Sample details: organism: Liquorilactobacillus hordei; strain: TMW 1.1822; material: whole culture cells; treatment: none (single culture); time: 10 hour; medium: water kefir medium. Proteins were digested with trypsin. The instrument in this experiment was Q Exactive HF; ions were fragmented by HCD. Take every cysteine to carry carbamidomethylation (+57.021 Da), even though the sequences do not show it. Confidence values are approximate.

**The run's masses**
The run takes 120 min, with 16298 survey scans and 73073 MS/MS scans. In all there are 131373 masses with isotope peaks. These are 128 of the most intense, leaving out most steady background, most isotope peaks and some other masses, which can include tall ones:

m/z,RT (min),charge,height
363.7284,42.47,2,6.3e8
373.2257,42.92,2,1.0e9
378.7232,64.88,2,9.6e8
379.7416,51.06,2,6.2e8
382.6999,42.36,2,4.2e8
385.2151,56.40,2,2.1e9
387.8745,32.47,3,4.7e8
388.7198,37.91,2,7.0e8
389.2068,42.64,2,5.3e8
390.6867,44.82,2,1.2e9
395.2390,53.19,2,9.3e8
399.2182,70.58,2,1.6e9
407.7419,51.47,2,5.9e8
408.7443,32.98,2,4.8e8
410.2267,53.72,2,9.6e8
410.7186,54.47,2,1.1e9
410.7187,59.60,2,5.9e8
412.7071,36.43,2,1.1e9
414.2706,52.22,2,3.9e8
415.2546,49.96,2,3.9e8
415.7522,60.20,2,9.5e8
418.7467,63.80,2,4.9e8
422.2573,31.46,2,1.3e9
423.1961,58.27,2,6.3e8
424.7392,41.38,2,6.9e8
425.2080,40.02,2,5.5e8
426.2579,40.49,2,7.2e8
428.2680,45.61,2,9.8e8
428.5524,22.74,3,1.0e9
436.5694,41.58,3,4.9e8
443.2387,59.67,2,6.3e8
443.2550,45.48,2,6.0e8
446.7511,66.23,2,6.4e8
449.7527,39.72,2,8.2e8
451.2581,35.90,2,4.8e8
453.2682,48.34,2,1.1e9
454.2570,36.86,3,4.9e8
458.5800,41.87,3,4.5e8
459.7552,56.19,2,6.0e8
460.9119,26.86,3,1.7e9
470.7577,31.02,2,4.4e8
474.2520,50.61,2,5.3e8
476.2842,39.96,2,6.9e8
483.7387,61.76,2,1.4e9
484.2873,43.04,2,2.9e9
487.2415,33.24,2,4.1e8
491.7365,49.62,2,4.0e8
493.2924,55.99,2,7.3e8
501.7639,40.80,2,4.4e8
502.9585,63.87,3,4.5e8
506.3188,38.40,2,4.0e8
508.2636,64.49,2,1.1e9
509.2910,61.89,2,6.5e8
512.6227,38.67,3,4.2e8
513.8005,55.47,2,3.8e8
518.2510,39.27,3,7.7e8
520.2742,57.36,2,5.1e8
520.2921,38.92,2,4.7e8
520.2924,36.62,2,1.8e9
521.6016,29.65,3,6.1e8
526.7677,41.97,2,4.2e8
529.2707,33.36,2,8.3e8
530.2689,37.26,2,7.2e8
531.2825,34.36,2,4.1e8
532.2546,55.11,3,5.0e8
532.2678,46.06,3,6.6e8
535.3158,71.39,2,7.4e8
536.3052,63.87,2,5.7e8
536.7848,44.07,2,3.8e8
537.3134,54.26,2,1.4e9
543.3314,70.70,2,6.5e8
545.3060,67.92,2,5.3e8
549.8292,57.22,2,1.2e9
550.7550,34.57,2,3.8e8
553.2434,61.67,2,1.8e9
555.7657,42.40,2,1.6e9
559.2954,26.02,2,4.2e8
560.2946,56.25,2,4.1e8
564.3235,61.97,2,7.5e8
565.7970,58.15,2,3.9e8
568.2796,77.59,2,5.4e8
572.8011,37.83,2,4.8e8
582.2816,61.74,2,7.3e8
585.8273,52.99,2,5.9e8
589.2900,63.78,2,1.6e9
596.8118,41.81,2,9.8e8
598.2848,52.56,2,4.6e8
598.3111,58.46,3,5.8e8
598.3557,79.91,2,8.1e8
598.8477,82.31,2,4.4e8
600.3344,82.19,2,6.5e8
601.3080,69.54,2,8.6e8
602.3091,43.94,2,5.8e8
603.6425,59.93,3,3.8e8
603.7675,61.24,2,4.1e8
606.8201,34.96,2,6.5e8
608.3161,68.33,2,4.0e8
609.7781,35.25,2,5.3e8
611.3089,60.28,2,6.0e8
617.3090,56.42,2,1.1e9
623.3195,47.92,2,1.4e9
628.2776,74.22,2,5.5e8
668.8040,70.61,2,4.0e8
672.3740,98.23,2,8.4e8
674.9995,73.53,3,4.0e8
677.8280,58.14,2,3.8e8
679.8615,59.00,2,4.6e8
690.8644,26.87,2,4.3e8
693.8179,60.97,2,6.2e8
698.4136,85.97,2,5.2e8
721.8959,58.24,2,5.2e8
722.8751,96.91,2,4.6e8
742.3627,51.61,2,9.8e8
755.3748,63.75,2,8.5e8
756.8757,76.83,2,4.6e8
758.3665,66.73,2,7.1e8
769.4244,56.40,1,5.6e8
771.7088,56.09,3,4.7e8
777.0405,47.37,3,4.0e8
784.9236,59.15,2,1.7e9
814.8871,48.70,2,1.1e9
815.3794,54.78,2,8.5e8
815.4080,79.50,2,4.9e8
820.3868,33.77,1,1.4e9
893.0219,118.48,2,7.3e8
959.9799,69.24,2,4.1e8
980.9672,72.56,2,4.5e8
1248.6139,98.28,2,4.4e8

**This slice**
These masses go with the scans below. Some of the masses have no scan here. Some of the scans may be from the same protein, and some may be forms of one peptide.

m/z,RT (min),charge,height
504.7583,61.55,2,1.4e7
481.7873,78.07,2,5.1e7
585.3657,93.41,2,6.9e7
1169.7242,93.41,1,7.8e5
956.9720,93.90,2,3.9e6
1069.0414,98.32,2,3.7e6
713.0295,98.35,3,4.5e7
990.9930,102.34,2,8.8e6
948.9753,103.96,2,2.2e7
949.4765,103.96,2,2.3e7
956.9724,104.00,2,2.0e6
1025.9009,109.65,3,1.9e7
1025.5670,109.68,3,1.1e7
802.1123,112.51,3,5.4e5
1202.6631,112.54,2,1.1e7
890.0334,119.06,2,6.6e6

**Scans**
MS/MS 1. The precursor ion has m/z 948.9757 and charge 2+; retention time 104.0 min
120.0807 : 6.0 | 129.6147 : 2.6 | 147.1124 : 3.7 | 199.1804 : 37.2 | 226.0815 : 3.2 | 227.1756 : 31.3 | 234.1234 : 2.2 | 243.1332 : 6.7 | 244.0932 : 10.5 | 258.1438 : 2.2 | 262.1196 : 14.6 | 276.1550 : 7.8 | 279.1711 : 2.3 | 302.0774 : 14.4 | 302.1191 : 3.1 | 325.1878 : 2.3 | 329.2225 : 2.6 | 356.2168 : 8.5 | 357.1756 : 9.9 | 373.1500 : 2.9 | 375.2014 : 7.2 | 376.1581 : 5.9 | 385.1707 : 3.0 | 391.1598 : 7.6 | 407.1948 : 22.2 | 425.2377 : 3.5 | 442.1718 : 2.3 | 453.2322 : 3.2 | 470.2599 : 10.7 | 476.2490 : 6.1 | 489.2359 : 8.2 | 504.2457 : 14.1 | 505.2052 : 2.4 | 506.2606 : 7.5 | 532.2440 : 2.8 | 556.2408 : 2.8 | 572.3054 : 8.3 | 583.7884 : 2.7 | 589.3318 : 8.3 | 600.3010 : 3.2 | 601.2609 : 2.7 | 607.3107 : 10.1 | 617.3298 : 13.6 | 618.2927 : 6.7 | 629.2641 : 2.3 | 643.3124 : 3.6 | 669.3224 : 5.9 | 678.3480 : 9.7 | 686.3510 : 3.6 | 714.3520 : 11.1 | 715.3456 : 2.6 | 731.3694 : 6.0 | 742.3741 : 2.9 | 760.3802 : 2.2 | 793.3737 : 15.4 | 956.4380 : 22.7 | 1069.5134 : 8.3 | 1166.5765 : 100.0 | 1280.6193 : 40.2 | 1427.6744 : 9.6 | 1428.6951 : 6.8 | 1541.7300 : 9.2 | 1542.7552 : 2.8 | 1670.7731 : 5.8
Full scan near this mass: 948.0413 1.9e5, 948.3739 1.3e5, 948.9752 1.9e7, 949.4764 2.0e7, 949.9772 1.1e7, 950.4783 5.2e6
Candidates, best first:
  ILENFNPIYDATVMEK - 99%
Matched peaks: Imm-F 120.0807 | y1 147.1124 | a2 199.1804 | internal EN-H2O 226.0815 | b2 227.1756 | internal NF-CO 234.1234 | internal LE 243.1332 | internal EN 244.0932 | y2-H2O 258.1438 | internal NF 262.1196 | y2 276.1550 | internal NPI 325.1878 | b3 356.2168 | internal LEN 357.1756 | internal ENF-H2O 373.1500 | internal NFN 376.1581 | internal ENF 391.1598 | y3 407.1948 | b4-NH3 453.2322 | b4 470.2599 | y4-NH3 489.2359 | internal LENF 504.2457 | internal ENFN 505.2052 | y4 506.2606 | y10²⁺ 583.7884 | a5 589.3318 | b5-NH3 600.3010 | y5 607.3107 | b5 617.3298 | y6 678.3480 | y12²⁺ 714.3520 | b6 731.3694 | y7 793.3737 | y8 956.4380 | y9 1069.5134 | y10 1166.5765 | y11 1280.6193 | y12 1427.6744 | y13 1541.7300 | y14 1670.7731

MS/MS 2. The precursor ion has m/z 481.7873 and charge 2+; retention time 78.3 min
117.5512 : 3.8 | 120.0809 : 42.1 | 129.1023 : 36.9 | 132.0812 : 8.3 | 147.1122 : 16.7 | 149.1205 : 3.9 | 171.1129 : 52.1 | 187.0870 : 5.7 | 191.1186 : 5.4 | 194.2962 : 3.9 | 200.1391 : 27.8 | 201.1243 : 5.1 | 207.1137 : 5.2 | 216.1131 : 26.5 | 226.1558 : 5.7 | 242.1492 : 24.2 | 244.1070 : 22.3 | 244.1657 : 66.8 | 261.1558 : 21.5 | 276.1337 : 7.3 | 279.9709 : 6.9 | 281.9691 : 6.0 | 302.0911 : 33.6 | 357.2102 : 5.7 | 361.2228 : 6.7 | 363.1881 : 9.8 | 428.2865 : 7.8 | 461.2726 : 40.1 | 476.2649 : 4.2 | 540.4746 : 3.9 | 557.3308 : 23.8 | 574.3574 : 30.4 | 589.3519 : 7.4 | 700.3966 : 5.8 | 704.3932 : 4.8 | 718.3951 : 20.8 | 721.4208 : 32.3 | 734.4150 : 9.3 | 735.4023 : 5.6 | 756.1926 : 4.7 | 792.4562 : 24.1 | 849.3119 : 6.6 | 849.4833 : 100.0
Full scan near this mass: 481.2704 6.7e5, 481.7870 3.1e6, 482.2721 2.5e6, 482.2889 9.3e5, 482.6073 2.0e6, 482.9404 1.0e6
Candidates, best first:
  IGAFLSLNK - 99%
Matched peaks: Imm-F 120.0809 | y1-H2O 129.1023 | y1 147.1122 | b2 171.1129 | internal LS 201.1243 | b3 242.1492 | y2 261.1558 | internal GAF 276.1337 | y3-NH3 357.2102 | y6²⁺ 361.2228 | y4 461.2726 | y5-NH3 557.3308 | y5 574.3574 | y6-NH3 704.3932 | y6 721.4208 | y7 792.4562 | y8 849.4833

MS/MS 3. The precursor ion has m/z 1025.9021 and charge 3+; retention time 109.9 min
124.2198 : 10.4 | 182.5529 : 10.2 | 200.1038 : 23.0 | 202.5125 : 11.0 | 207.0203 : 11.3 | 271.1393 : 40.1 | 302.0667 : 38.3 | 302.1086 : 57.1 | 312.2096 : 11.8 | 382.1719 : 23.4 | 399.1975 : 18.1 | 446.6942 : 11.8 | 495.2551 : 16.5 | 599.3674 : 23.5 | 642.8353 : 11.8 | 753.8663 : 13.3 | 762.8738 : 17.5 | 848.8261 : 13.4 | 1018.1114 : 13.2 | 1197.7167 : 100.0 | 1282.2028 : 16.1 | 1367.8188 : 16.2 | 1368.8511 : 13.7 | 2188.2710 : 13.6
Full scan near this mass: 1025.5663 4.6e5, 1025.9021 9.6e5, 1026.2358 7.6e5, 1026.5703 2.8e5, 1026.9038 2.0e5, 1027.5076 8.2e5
Candidates, best first:
  QAAQLDQEGVAANNILAGIPLGIKDNIVTK with an M+1 precursor - 60%
  something unlisted - 40%
Matched peaks: b2 200.1038 | b3 271.1393 | b4-NH3 382.1719 | b4 399.1975 | b5-NH3 495.2551 | y11²⁺ 599.3674 | y11 1197.7167 | y25²⁺ 1282.2028 | y13 1367.8188

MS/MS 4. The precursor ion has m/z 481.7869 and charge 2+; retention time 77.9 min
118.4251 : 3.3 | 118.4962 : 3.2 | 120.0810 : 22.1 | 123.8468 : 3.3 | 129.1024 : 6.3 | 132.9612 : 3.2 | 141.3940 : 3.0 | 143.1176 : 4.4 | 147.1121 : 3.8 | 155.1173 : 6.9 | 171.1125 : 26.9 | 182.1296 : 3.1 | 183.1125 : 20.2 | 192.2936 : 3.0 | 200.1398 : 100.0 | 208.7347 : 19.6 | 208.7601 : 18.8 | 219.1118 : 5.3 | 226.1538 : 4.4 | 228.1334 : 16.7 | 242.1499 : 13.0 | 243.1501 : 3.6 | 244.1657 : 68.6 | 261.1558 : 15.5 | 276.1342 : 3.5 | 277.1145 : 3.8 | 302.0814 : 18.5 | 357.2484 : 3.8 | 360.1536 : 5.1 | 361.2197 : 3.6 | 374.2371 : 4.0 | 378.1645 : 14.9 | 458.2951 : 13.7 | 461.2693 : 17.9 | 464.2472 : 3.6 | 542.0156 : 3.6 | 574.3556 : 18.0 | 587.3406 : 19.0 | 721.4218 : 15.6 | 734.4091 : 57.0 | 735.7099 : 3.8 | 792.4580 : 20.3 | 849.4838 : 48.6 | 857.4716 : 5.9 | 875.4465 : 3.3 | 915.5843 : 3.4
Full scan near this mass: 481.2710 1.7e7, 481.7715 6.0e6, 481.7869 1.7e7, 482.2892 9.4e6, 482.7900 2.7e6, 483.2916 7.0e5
Same precursor as scan 2 and at about the same time. The peaks in common include scan 2's y1, y2, y4, y5, y6, y6²⁺, y7 and y8.
Candidates, best first:
  IGAFLSLNK - 99%
Matched peaks: Imm-F 120.0810 | y1-H2O 129.1024 | a2 143.1176 | y1 147.1121 | b2 171.1125 | b3 242.1499 | y2 261.1558 | internal GAF 276.1342 | y6²⁺ 361.2197 | y3 374.2371 | y4 461.2693 | y5 574.3556 | y6 721.4218 | y7 792.4580 | y8 849.4838
Likely co-fragmented peptide: NLFETLPK (2+, m/z 481.27): b2 228.1334 | y2 244.1657 | y3 357.2484 | y4 458.2951 | y5 587.3406 | y6 734.4091

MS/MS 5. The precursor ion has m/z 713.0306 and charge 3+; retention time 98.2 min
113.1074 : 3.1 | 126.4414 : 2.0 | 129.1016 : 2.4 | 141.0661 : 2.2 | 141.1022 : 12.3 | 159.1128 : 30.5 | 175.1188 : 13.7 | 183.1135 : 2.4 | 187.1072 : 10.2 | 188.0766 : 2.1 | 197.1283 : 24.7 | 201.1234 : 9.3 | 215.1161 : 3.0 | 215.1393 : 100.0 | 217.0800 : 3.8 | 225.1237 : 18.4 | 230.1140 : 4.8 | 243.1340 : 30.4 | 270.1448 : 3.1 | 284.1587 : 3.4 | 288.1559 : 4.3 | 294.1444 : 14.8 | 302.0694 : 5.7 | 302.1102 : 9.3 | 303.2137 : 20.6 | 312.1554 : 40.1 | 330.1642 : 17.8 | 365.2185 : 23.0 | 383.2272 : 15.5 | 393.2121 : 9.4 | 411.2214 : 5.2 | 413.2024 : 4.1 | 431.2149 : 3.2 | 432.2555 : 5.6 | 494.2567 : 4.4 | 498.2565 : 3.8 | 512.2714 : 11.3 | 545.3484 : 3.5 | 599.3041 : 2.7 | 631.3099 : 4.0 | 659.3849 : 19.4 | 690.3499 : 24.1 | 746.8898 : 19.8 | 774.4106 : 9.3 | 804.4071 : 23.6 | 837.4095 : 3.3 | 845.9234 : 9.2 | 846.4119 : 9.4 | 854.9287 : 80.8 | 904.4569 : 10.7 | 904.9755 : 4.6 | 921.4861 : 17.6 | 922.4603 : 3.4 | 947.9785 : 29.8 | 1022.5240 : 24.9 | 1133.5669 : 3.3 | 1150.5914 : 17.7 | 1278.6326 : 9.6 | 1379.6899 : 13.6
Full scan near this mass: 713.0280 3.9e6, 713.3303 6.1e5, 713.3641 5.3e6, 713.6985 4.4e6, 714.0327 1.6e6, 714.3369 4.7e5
Candidates, best first:
  ELSVTDLTQQTFDNIEKR - 99%
Matched peaks: internal SV-CO 159.1128 | y1 175.1188 | internal LS-H2O 183.1135 | internal SV 187.1072 | internal LS 201.1234 | a2 215.1393 | internal TD 217.0800 | b2-H2O 225.1237 | internal TQ 230.1140 | b2 243.1340 | internal SVT-H2O 270.1448 | internal SVT 288.1559 | y2 303.2137 | b3-H2O 312.1554 | b3 330.1642 | b4-H2O 411.2214 | internal TDLT 431.2149 | y3 432.2555 | b5-H2O 512.2714 | y10-NH3²⁺ 631.3099 | y5 659.3849 | y11²⁺ 690.3499 | y12²⁺ 746.8898 | y6 774.4106 | y13²⁺ 804.4071 | y14-H2O²⁺ 845.9234 | y14-NH3²⁺ 846.4119 | y14²⁺ 854.9287 | y15²⁺ 904.4569 | y7 921.4861 | y16²⁺ 947.9785 | y8 1022.5240 | y9-NH3 1133.5669 | y9 1150.5914 | y10 1278.6326 | y11 1379.6899

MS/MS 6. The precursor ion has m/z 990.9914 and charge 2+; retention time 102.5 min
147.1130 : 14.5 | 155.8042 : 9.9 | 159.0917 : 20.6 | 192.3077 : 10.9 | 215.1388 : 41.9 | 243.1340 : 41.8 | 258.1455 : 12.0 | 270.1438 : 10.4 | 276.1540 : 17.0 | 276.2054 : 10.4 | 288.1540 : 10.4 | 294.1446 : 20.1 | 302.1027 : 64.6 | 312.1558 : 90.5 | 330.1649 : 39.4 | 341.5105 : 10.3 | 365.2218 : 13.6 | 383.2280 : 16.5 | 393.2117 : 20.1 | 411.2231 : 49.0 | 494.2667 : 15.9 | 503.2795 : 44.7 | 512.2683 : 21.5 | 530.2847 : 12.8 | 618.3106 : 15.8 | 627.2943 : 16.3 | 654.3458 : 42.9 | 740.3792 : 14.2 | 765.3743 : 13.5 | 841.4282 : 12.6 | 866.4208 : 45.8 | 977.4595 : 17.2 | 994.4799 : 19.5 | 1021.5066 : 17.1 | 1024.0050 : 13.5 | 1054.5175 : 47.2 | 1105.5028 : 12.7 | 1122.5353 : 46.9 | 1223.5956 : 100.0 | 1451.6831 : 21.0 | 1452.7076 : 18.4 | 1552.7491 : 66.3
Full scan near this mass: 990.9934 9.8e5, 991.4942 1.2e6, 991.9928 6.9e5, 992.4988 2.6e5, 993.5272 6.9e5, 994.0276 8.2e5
Compared with scan 5, this peptide measures about 156.10 Da lighter. Shared peaks include that scan's b2 and b3. Moved by the same mass: scan 5's y2 to 147.1130 (y1 here), y3 to 276.1540 (y2 here), y5 to 503.2795 (y4 here), y6 to 618.3106 (y5 here), y7 to 765.3743 (y6 here).
Candidates, best first:
  ELSVTDLTQQTFDNIEK - 99%
Matched peaks: y1 147.1130 | a2 215.1388 | b2 243.1340 | y2-H2O 258.1455 | internal SVT-H2O 270.1438 | y2 276.1540 | internal SVT 288.1540 | b3-H2O 312.1558 | b3 330.1649 | b4-H2O 411.2231 | y4 503.2795 | b5-H2O 512.2683 | b5 530.2847 | y5 618.3106 | b6-H2O 627.2943 | b7-H2O 740.3792 | y6 765.3743 | b8-H2O 841.4282 | y7 866.4208 | y8-NH3 977.4595 | y8 994.4799 | y9-NH3 1105.5028 | y9 1122.5353 | y10 1223.5956 | y12 1451.6831 | y13 1552.7491

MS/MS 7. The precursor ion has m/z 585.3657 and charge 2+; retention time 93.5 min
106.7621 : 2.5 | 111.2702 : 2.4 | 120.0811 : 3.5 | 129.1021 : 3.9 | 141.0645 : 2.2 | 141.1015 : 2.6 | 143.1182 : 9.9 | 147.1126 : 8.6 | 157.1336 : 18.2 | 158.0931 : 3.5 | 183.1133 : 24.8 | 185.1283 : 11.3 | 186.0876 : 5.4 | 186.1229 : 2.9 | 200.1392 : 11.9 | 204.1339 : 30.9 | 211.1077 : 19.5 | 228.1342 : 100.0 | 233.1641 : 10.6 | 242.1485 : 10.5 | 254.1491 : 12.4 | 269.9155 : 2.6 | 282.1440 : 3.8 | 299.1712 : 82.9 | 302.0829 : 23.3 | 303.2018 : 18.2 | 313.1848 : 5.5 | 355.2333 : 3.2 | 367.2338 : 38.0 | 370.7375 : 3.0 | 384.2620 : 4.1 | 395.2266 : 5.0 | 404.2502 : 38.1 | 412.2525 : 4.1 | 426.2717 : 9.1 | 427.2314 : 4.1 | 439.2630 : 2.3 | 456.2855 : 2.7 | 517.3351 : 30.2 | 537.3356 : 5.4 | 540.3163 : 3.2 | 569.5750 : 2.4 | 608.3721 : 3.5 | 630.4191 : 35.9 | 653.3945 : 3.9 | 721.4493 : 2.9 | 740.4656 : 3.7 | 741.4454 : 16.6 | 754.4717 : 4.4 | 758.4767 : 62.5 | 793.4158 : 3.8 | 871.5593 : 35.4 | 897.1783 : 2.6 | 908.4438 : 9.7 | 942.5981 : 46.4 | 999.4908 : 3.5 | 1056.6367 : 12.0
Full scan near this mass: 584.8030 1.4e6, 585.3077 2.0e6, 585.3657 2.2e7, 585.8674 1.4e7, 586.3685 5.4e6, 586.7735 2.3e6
Candidates, best first:
  LNALQIITVGK - 99%
Matched peaks: y1-H2O 129.1021 | y1 147.1126 | internal AL-CO 157.1336 | internal NA-CO 158.0931 | internal AL 185.1283 | internal NA 186.0876 | y2-H2O 186.1229 | a2 200.1392 | y2 204.1339 | b2-NH3 211.1077 | b2 228.1342 | internal LQ 242.1485 | b3-NH3 282.1440 | b3 299.1712 | y3 303.2018 | internal ALQ 313.1848 | internal LQI 355.2333 | y7-H2O²⁺ 370.7375 | a4 384.2620 | b4-NH3 395.2266 | y4 404.2502 | b4 412.2525 | internal ALQI 426.2717 | internal NALQ 427.2314 | y5 517.3351 | b5 540.3163 | y6 630.4191 | b6 653.3945 | y7-H2O 740.4656 | y7-NH3 741.4454 | y7 758.4767 | y8 871.5593 | y9 942.5981 | y10 1056.6367

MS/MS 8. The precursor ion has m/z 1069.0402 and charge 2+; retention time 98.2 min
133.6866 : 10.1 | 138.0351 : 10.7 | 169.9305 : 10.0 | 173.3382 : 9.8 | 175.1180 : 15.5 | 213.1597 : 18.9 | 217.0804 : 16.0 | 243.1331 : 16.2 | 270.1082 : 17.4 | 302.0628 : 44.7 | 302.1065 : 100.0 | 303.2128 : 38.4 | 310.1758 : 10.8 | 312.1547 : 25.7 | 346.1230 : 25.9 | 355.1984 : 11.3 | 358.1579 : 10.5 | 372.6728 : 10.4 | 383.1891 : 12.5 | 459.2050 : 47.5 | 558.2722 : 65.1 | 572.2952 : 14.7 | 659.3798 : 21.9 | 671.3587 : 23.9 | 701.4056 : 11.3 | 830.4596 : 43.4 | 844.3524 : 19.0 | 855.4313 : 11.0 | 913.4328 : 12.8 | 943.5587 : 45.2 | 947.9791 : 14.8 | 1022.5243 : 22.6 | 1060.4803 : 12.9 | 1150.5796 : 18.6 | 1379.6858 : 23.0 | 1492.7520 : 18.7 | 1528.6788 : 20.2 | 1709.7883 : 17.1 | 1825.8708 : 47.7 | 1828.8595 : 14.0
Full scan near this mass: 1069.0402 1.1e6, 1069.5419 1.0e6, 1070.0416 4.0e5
The same neutral mass as scan 5, in a different charge state and at about the same time. Shared peaks include that scan's b2, y1, y2, y5, y8, y9, y11 and y16²⁺.
Candidates, best first:
  ELSVTDLTQQTFDNIEKR - 90%
Matched peaks: y1 175.1180 | b2 243.1331 | y2 303.2128 | b3-H2O 312.1547 | y5 659.3798 | y16²⁺ 947.9791 | y8 1022.5243 | y9 1150.5796 | y11 1379.6858

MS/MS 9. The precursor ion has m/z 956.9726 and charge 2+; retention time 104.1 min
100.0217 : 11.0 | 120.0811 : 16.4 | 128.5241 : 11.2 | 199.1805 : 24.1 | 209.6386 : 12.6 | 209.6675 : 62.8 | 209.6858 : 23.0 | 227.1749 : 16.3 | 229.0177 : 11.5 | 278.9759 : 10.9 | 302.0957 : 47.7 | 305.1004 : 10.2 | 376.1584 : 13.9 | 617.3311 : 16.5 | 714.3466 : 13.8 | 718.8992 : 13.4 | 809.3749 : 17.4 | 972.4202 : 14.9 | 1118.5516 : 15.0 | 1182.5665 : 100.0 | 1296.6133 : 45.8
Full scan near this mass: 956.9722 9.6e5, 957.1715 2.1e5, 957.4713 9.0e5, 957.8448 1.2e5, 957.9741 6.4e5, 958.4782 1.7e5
Compared with scan 1, the neutral mass is about 15.99 Da heavier. The peaks in common include that scan's b2 and b5. Shifted by that mass: that scan's y7 to 809.3749, y8 to 972.4202, y10 to 1182.5665, y11 to 1296.6133.
Candidates, best first:
  ILENFNPIYDATVM[Oxidation]EK - 90%
Matched peaks: Imm-F 120.0811 | a2 199.1805 | b2 227.1749 | internal NFN 376.1584 | b5 617.3311 | b6-NH3 714.3466 | y7 809.3749 | y8 972.4202 | y10 1182.5665 | y11 1296.6133

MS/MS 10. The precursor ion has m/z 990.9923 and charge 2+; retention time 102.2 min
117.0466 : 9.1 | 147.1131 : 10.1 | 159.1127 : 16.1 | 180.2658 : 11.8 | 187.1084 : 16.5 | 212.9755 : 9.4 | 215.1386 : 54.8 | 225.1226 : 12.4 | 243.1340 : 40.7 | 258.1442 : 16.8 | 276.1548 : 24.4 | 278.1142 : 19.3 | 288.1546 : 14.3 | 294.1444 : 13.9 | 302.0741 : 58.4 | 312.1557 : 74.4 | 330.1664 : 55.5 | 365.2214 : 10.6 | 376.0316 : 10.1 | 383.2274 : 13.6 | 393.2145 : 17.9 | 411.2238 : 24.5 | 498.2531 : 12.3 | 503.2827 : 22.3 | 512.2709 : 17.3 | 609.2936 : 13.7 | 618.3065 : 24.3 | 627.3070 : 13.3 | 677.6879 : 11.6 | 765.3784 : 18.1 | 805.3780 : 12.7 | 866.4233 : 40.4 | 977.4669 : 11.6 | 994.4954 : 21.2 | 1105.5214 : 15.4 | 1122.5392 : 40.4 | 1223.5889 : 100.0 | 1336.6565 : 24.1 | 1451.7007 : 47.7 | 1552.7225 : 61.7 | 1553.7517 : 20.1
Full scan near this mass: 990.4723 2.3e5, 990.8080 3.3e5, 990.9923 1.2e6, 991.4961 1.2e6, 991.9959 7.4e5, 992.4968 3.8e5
Same precursor as scan 6 and at about the same time. Shared peaks include that scan's y4, y5, y6, y7, y8, y9, y10 and y12.
Candidates, best first:
  ELSVTDLTQQTFDNIEK - 99%
Matched peaks: y1 147.1131 | internal SV-CO 159.1127 | internal SV 187.1084 | a2 215.1386 | b2-H2O 225.1226 | b2 243.1340 | y2-H2O 258.1442 | y2 276.1548 | internal SVT 288.1546 | b3-H2O 312.1557 | b3 330.1664 | b4-H2O 411.2238 | y4 503.2827 | b5-H2O 512.2709 | y5 618.3065 | y6 765.3784 | y7 866.4233 | y8-NH3 977.4669 | y8 994.4954 | y9-NH3 1105.5214 | y9 1122.5392 | y10 1223.5889 | y11 1336.6565 | y12 1451.7007

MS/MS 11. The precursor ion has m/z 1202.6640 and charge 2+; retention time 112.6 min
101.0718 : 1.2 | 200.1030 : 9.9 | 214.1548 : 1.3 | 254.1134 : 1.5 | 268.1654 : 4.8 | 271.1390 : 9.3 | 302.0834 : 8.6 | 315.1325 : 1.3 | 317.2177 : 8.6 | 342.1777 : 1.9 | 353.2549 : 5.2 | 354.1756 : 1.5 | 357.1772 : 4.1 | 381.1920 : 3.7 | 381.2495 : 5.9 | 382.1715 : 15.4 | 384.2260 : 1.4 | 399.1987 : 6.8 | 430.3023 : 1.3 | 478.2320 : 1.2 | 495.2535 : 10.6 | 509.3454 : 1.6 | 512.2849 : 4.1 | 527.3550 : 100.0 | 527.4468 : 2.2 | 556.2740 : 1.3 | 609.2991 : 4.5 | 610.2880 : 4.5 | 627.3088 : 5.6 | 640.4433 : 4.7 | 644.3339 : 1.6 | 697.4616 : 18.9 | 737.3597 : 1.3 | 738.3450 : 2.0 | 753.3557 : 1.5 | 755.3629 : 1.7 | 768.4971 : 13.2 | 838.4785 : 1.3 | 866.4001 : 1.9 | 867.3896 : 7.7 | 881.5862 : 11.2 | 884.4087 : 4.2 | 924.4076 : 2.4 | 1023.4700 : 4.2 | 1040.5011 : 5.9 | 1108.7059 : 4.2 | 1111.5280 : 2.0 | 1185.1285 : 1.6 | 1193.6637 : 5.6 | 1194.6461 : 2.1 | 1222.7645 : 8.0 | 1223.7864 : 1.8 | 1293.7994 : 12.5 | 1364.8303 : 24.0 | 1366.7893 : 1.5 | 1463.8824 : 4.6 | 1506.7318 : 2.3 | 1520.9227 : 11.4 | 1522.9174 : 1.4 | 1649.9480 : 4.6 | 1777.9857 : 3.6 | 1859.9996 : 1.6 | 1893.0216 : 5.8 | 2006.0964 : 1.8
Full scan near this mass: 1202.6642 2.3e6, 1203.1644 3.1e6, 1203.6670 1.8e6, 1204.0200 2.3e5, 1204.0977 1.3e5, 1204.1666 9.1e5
Candidates, best first:
  QAAQLDQEGVAANNILAGIPLGIK - 99%
Matched peaks: a1 101.0718 | b2 200.1030 | b3-NH3 254.1134 | internal GIP 268.1654 | b3 271.1390 | internal QEG 315.1325 | y3 317.2177 | internal NNI 342.1777 | internal QLD 357.1772 | b4-H2O 381.1920 | internal GIPL 381.2495 | b4-NH3 382.1715 | internal AAQL 384.2260 | b4 399.1987 | y4 430.3023 | b5-NH3 495.2535 | b5 512.2849 | y5 527.3550 | b6-H2O 609.2991 | b6-NH3 610.2880 | b6 627.3088 | y6 640.4433 | y7 697.4616 | b7-H2O 737.3597 | b7-NH3 738.3450 | b7 755.3629 | y8 768.4971 | b8-H2O 866.4001 | b8-NH3 867.3896 | y9 881.5862 | b8 884.4087 | b9-NH3 924.4076 | b10-NH3 1023.4700 | b10 1040.5011 | y11 1108.7059 | b11 1111.5280 | precursor-H2O²⁺ 1193.6637 | y12 1222.7645 | y13 1293.7994 | y14 1364.8303 | y15 1463.8824 | b15-NH3 1506.7318 | y16 1520.9227 | y17 1649.9480 | y18 1777.9857 | y19 1893.0216 | y20 2006.0964

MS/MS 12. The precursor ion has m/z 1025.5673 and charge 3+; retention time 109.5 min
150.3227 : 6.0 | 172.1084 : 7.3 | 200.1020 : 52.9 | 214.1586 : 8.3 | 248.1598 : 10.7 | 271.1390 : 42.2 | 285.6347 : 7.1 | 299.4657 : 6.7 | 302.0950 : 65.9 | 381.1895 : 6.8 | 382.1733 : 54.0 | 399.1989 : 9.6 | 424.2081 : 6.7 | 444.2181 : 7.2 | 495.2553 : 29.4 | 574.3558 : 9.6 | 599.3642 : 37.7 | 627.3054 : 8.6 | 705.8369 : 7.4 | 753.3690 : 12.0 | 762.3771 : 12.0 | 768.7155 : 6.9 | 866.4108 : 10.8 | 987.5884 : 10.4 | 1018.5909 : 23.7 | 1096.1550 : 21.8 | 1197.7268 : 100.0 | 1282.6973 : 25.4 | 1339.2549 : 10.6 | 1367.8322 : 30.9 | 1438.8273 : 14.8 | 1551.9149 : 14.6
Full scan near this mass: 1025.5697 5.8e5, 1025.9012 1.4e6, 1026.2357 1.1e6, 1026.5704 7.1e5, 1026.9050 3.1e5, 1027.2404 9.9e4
Compared with scan 11, the neutral mass is about 670.37 Da heavier. Shared peaks include scan 11's b2, b3, b4 and b6. Shifted by that mass: that scan's y3 to 987.5884 (y9 here), y5 to 1197.7268 (y11 here), y7 to 1367.8322 (y13 here).
Candidates, best first:
  QAAQLDQEGVAANNILAGIPLGIKDNIVTK - 90%
Matched peaks: a2 172.1084 | b2 200.1020 | y2 248.1598 | b3 271.1390 | b4-H2O 381.1895 | b4-NH3 382.1733 | b4 399.1989 | b5-NH3 495.2553 | y5 574.3558 | y11²⁺ 599.3642 | b6 627.3054 | b8-H2O 866.4108 | y9 987.5884 | y22²⁺ 1096.1550 | y11 1197.7268 | y13 1367.8322

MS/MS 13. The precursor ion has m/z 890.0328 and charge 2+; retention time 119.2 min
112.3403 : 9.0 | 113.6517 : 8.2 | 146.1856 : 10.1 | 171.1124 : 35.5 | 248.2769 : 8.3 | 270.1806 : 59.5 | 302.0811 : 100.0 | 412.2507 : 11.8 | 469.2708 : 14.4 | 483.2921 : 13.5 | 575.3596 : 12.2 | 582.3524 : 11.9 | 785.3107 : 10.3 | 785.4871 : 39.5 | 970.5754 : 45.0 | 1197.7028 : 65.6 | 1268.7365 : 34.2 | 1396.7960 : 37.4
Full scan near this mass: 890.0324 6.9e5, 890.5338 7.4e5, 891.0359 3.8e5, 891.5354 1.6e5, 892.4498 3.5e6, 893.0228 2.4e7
Candidates, best first:
  NILAGIPLGIKDNIVTK - 30%
  something unlisted - 70%
Matched peaks: b4 412.2507 | b5 469.2708 | b6 582.3524 | y9-NH3 970.5754 | y11 1197.7028

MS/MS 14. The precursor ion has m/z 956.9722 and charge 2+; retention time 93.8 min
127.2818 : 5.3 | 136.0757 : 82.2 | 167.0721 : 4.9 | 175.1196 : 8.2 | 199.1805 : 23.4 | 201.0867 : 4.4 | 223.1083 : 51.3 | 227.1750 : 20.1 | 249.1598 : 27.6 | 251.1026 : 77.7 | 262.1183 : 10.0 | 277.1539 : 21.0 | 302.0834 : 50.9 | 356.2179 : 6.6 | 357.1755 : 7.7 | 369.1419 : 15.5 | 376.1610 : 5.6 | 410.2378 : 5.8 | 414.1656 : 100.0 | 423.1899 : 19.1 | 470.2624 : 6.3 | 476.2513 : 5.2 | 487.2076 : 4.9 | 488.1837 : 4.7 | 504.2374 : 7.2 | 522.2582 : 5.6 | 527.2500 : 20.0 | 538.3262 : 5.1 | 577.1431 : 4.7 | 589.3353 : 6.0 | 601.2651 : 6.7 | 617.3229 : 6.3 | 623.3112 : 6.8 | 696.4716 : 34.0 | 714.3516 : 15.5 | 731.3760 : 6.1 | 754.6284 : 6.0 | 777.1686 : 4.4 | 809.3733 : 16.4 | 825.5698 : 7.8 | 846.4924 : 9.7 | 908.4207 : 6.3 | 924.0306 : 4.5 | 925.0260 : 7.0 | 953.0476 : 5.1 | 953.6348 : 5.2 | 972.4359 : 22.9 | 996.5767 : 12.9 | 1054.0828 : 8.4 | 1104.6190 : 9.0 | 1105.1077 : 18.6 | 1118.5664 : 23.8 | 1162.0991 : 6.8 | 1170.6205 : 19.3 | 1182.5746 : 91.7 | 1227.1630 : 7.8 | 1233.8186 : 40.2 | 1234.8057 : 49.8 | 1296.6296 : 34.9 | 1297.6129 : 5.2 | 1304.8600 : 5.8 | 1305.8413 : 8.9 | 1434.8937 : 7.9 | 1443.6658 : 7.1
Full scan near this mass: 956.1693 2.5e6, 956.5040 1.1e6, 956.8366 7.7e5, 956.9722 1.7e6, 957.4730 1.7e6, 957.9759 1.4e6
Same precursor as scan 9, but 10 min earlier. Recurring here: that scan's b2, b5, y7, y8, y10 and y11.
Candidates, best first:
  ILENFNPIYDATVM[Oxidation]EK - 99%
Matched peaks: Imm-Y 136.0757 | a2 199.1805 | b2 227.1750 | b3 356.2179 | internal LEN 357.1755 | internal NFN 376.1610 | y3 423.1899 | b4 470.2624 | y4 522.2582 | a5 589.3353 | b5 617.3229 | y5 623.3112 | b6-NH3 714.3516 | b6 731.3760 | y7 809.3733 | y8 972.4359 | y10 1182.5746 | y11 1296.6296 | y12 1443.6658

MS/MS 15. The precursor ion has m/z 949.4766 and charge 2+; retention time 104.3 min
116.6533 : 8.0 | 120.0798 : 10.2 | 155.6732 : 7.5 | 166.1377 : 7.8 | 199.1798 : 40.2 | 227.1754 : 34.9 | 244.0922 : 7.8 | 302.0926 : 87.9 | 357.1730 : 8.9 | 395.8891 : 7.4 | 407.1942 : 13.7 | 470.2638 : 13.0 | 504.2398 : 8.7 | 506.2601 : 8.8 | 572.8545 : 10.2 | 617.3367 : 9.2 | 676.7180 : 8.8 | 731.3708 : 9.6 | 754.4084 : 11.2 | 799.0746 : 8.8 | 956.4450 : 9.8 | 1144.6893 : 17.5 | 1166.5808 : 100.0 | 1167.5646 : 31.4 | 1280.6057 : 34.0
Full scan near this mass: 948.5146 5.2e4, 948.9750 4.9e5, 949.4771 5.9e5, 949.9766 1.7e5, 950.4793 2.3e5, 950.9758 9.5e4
Candidates, best first:
  ILENFNPIYDATVMEK with an M+1 precursor - 90%
Matched peaks: Imm-F 120.0798 | a2 199.1798 | b2 227.1754 | internal EN 244.0922 | y3 407.1942 | b4 470.2638 | y4 506.2601 | b5 617.3367 | b6 731.3708 | y8 956.4450 | y10 1166.5808 | y11 1280.6057

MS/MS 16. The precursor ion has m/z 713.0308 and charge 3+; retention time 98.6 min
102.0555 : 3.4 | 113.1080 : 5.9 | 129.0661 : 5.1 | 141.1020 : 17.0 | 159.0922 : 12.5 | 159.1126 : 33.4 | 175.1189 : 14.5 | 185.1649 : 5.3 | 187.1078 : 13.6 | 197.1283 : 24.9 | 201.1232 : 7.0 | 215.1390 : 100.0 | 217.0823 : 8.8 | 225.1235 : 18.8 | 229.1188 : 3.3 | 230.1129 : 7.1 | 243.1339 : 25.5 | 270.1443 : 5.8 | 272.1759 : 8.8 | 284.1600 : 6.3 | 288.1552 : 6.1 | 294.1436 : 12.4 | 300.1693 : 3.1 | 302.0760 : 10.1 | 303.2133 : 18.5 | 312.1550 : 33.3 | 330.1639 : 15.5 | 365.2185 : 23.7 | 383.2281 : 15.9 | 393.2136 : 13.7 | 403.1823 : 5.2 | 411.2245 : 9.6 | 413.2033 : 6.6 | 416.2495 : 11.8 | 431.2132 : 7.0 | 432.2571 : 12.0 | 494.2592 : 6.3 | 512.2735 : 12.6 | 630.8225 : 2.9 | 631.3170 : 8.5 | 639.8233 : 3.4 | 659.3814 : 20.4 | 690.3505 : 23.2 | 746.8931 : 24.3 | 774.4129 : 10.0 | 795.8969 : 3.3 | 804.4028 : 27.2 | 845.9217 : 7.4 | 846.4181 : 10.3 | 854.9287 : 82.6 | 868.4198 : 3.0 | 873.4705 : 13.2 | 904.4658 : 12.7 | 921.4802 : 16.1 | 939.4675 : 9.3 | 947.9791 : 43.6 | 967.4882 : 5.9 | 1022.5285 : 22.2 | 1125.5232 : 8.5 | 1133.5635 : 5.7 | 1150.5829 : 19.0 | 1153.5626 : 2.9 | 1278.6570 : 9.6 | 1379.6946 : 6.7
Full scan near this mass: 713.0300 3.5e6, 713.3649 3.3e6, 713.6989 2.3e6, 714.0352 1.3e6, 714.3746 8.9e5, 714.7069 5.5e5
Same precursor as scan 5 and at about the same time. Recurring here: that scan's y10, y11, y11²⁺, y12²⁺, y13²⁺, y14²⁺, y15²⁺ and y16²⁺.
Candidates, best first:
  ELSVTDLTQQTFDNIEKR - 99%
Matched peaks: a1 102.0555 | internal SV-CO 159.1126 | y1 175.1189 | internal SV 187.1078 | internal LS 201.1232 | a2 215.1390 | internal TD 217.0823 | b2-H2O 225.1235 | internal DL 229.1188 | internal TQ 230.1129 | b2 243.1339 | internal SVT-H2O 270.1443 | internal SVT 288.1552 | y2 303.2133 | b3-H2O 312.1550 | b3 330.1639 | internal SVTD 403.1823 | b4-H2O 411.2245 | internal TDLT 431.2132 | y3 432.2571 | b5-H2O 512.2735 | y10-H2O²⁺ 630.8225 | y10-NH3²⁺ 631.3170 | y10²⁺ 639.8233 | y5 659.3814 | y11²⁺ 690.3505 | y12²⁺ 746.8931 | y6 774.4129 | y13-NH3²⁺ 795.8969 | y13²⁺ 804.4028 | y14-H2O²⁺ 845.9217 | y14-NH3²⁺ 846.4181 | y14²⁺ 854.9287 | y15²⁺ 904.4658 | y7 921.4802 | y16-NH3²⁺ 939.4675 | y16²⁺ 947.9791 | y8 1022.5285 | y9-NH3 1133.5635 | y9 1150.5829 | y10 1278.6570 | y11 1379.6946

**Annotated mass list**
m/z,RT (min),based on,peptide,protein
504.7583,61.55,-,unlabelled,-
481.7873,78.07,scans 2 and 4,IGAFLSLNK,gatA
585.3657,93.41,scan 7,LNALQIITVGK,gatA
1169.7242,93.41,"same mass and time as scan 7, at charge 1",LNALQIITVGK,gatA
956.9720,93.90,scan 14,ILENFNPIYDATVM[Oxidation]EK,gatA
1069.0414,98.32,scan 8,ELSVTDLTQQTFDNIEKR,gatA
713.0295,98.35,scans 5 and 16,ELSVTDLTQQTFDNIEKR,gatA
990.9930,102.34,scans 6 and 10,ELSVTDLTQQTFDNIEK,gatA
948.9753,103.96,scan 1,ILENFNPIYDATVMEK,gatA
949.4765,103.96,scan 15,ILENFNPIYDATVMEK with an M+1 precursor,gatA
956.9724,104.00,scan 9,ILENFNPIYDATVM[Oxidation]EK,gatA
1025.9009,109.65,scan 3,QAAQLDQEGVAANNILAGIPLGIKDNIVTK with an M+1 precursor (uncertain),"gatA, if the peptide is right"
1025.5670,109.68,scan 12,QAAQLDQEGVAANNILAGIPLGIKDNIVTK,gatA
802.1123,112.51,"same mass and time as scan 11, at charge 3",QAAQLDQEGVAANNILAGIPLGIK,gatA
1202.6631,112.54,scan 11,QAAQLDQEGVAANNILAGIPLGIK,gatA
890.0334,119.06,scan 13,NILAGIPLGIKDNIVTK (only a guess),"gatA, if the peptide is right"

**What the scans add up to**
- Scans 1, 2, 4, 5, 6, 7, 8, 9, 10, 11, 12, 14, 15 and 16: 7 peptides of Glutamyl-tRNA(Gln) amidotransferase subunit A (gatA, A0A3Q8C8M1, Liquorilactobacillus hordei). These scans cover residues 19-36, 40-48, 54-83 and 93-119 of its 487 residues. Scans 3 and 13 may belong here too.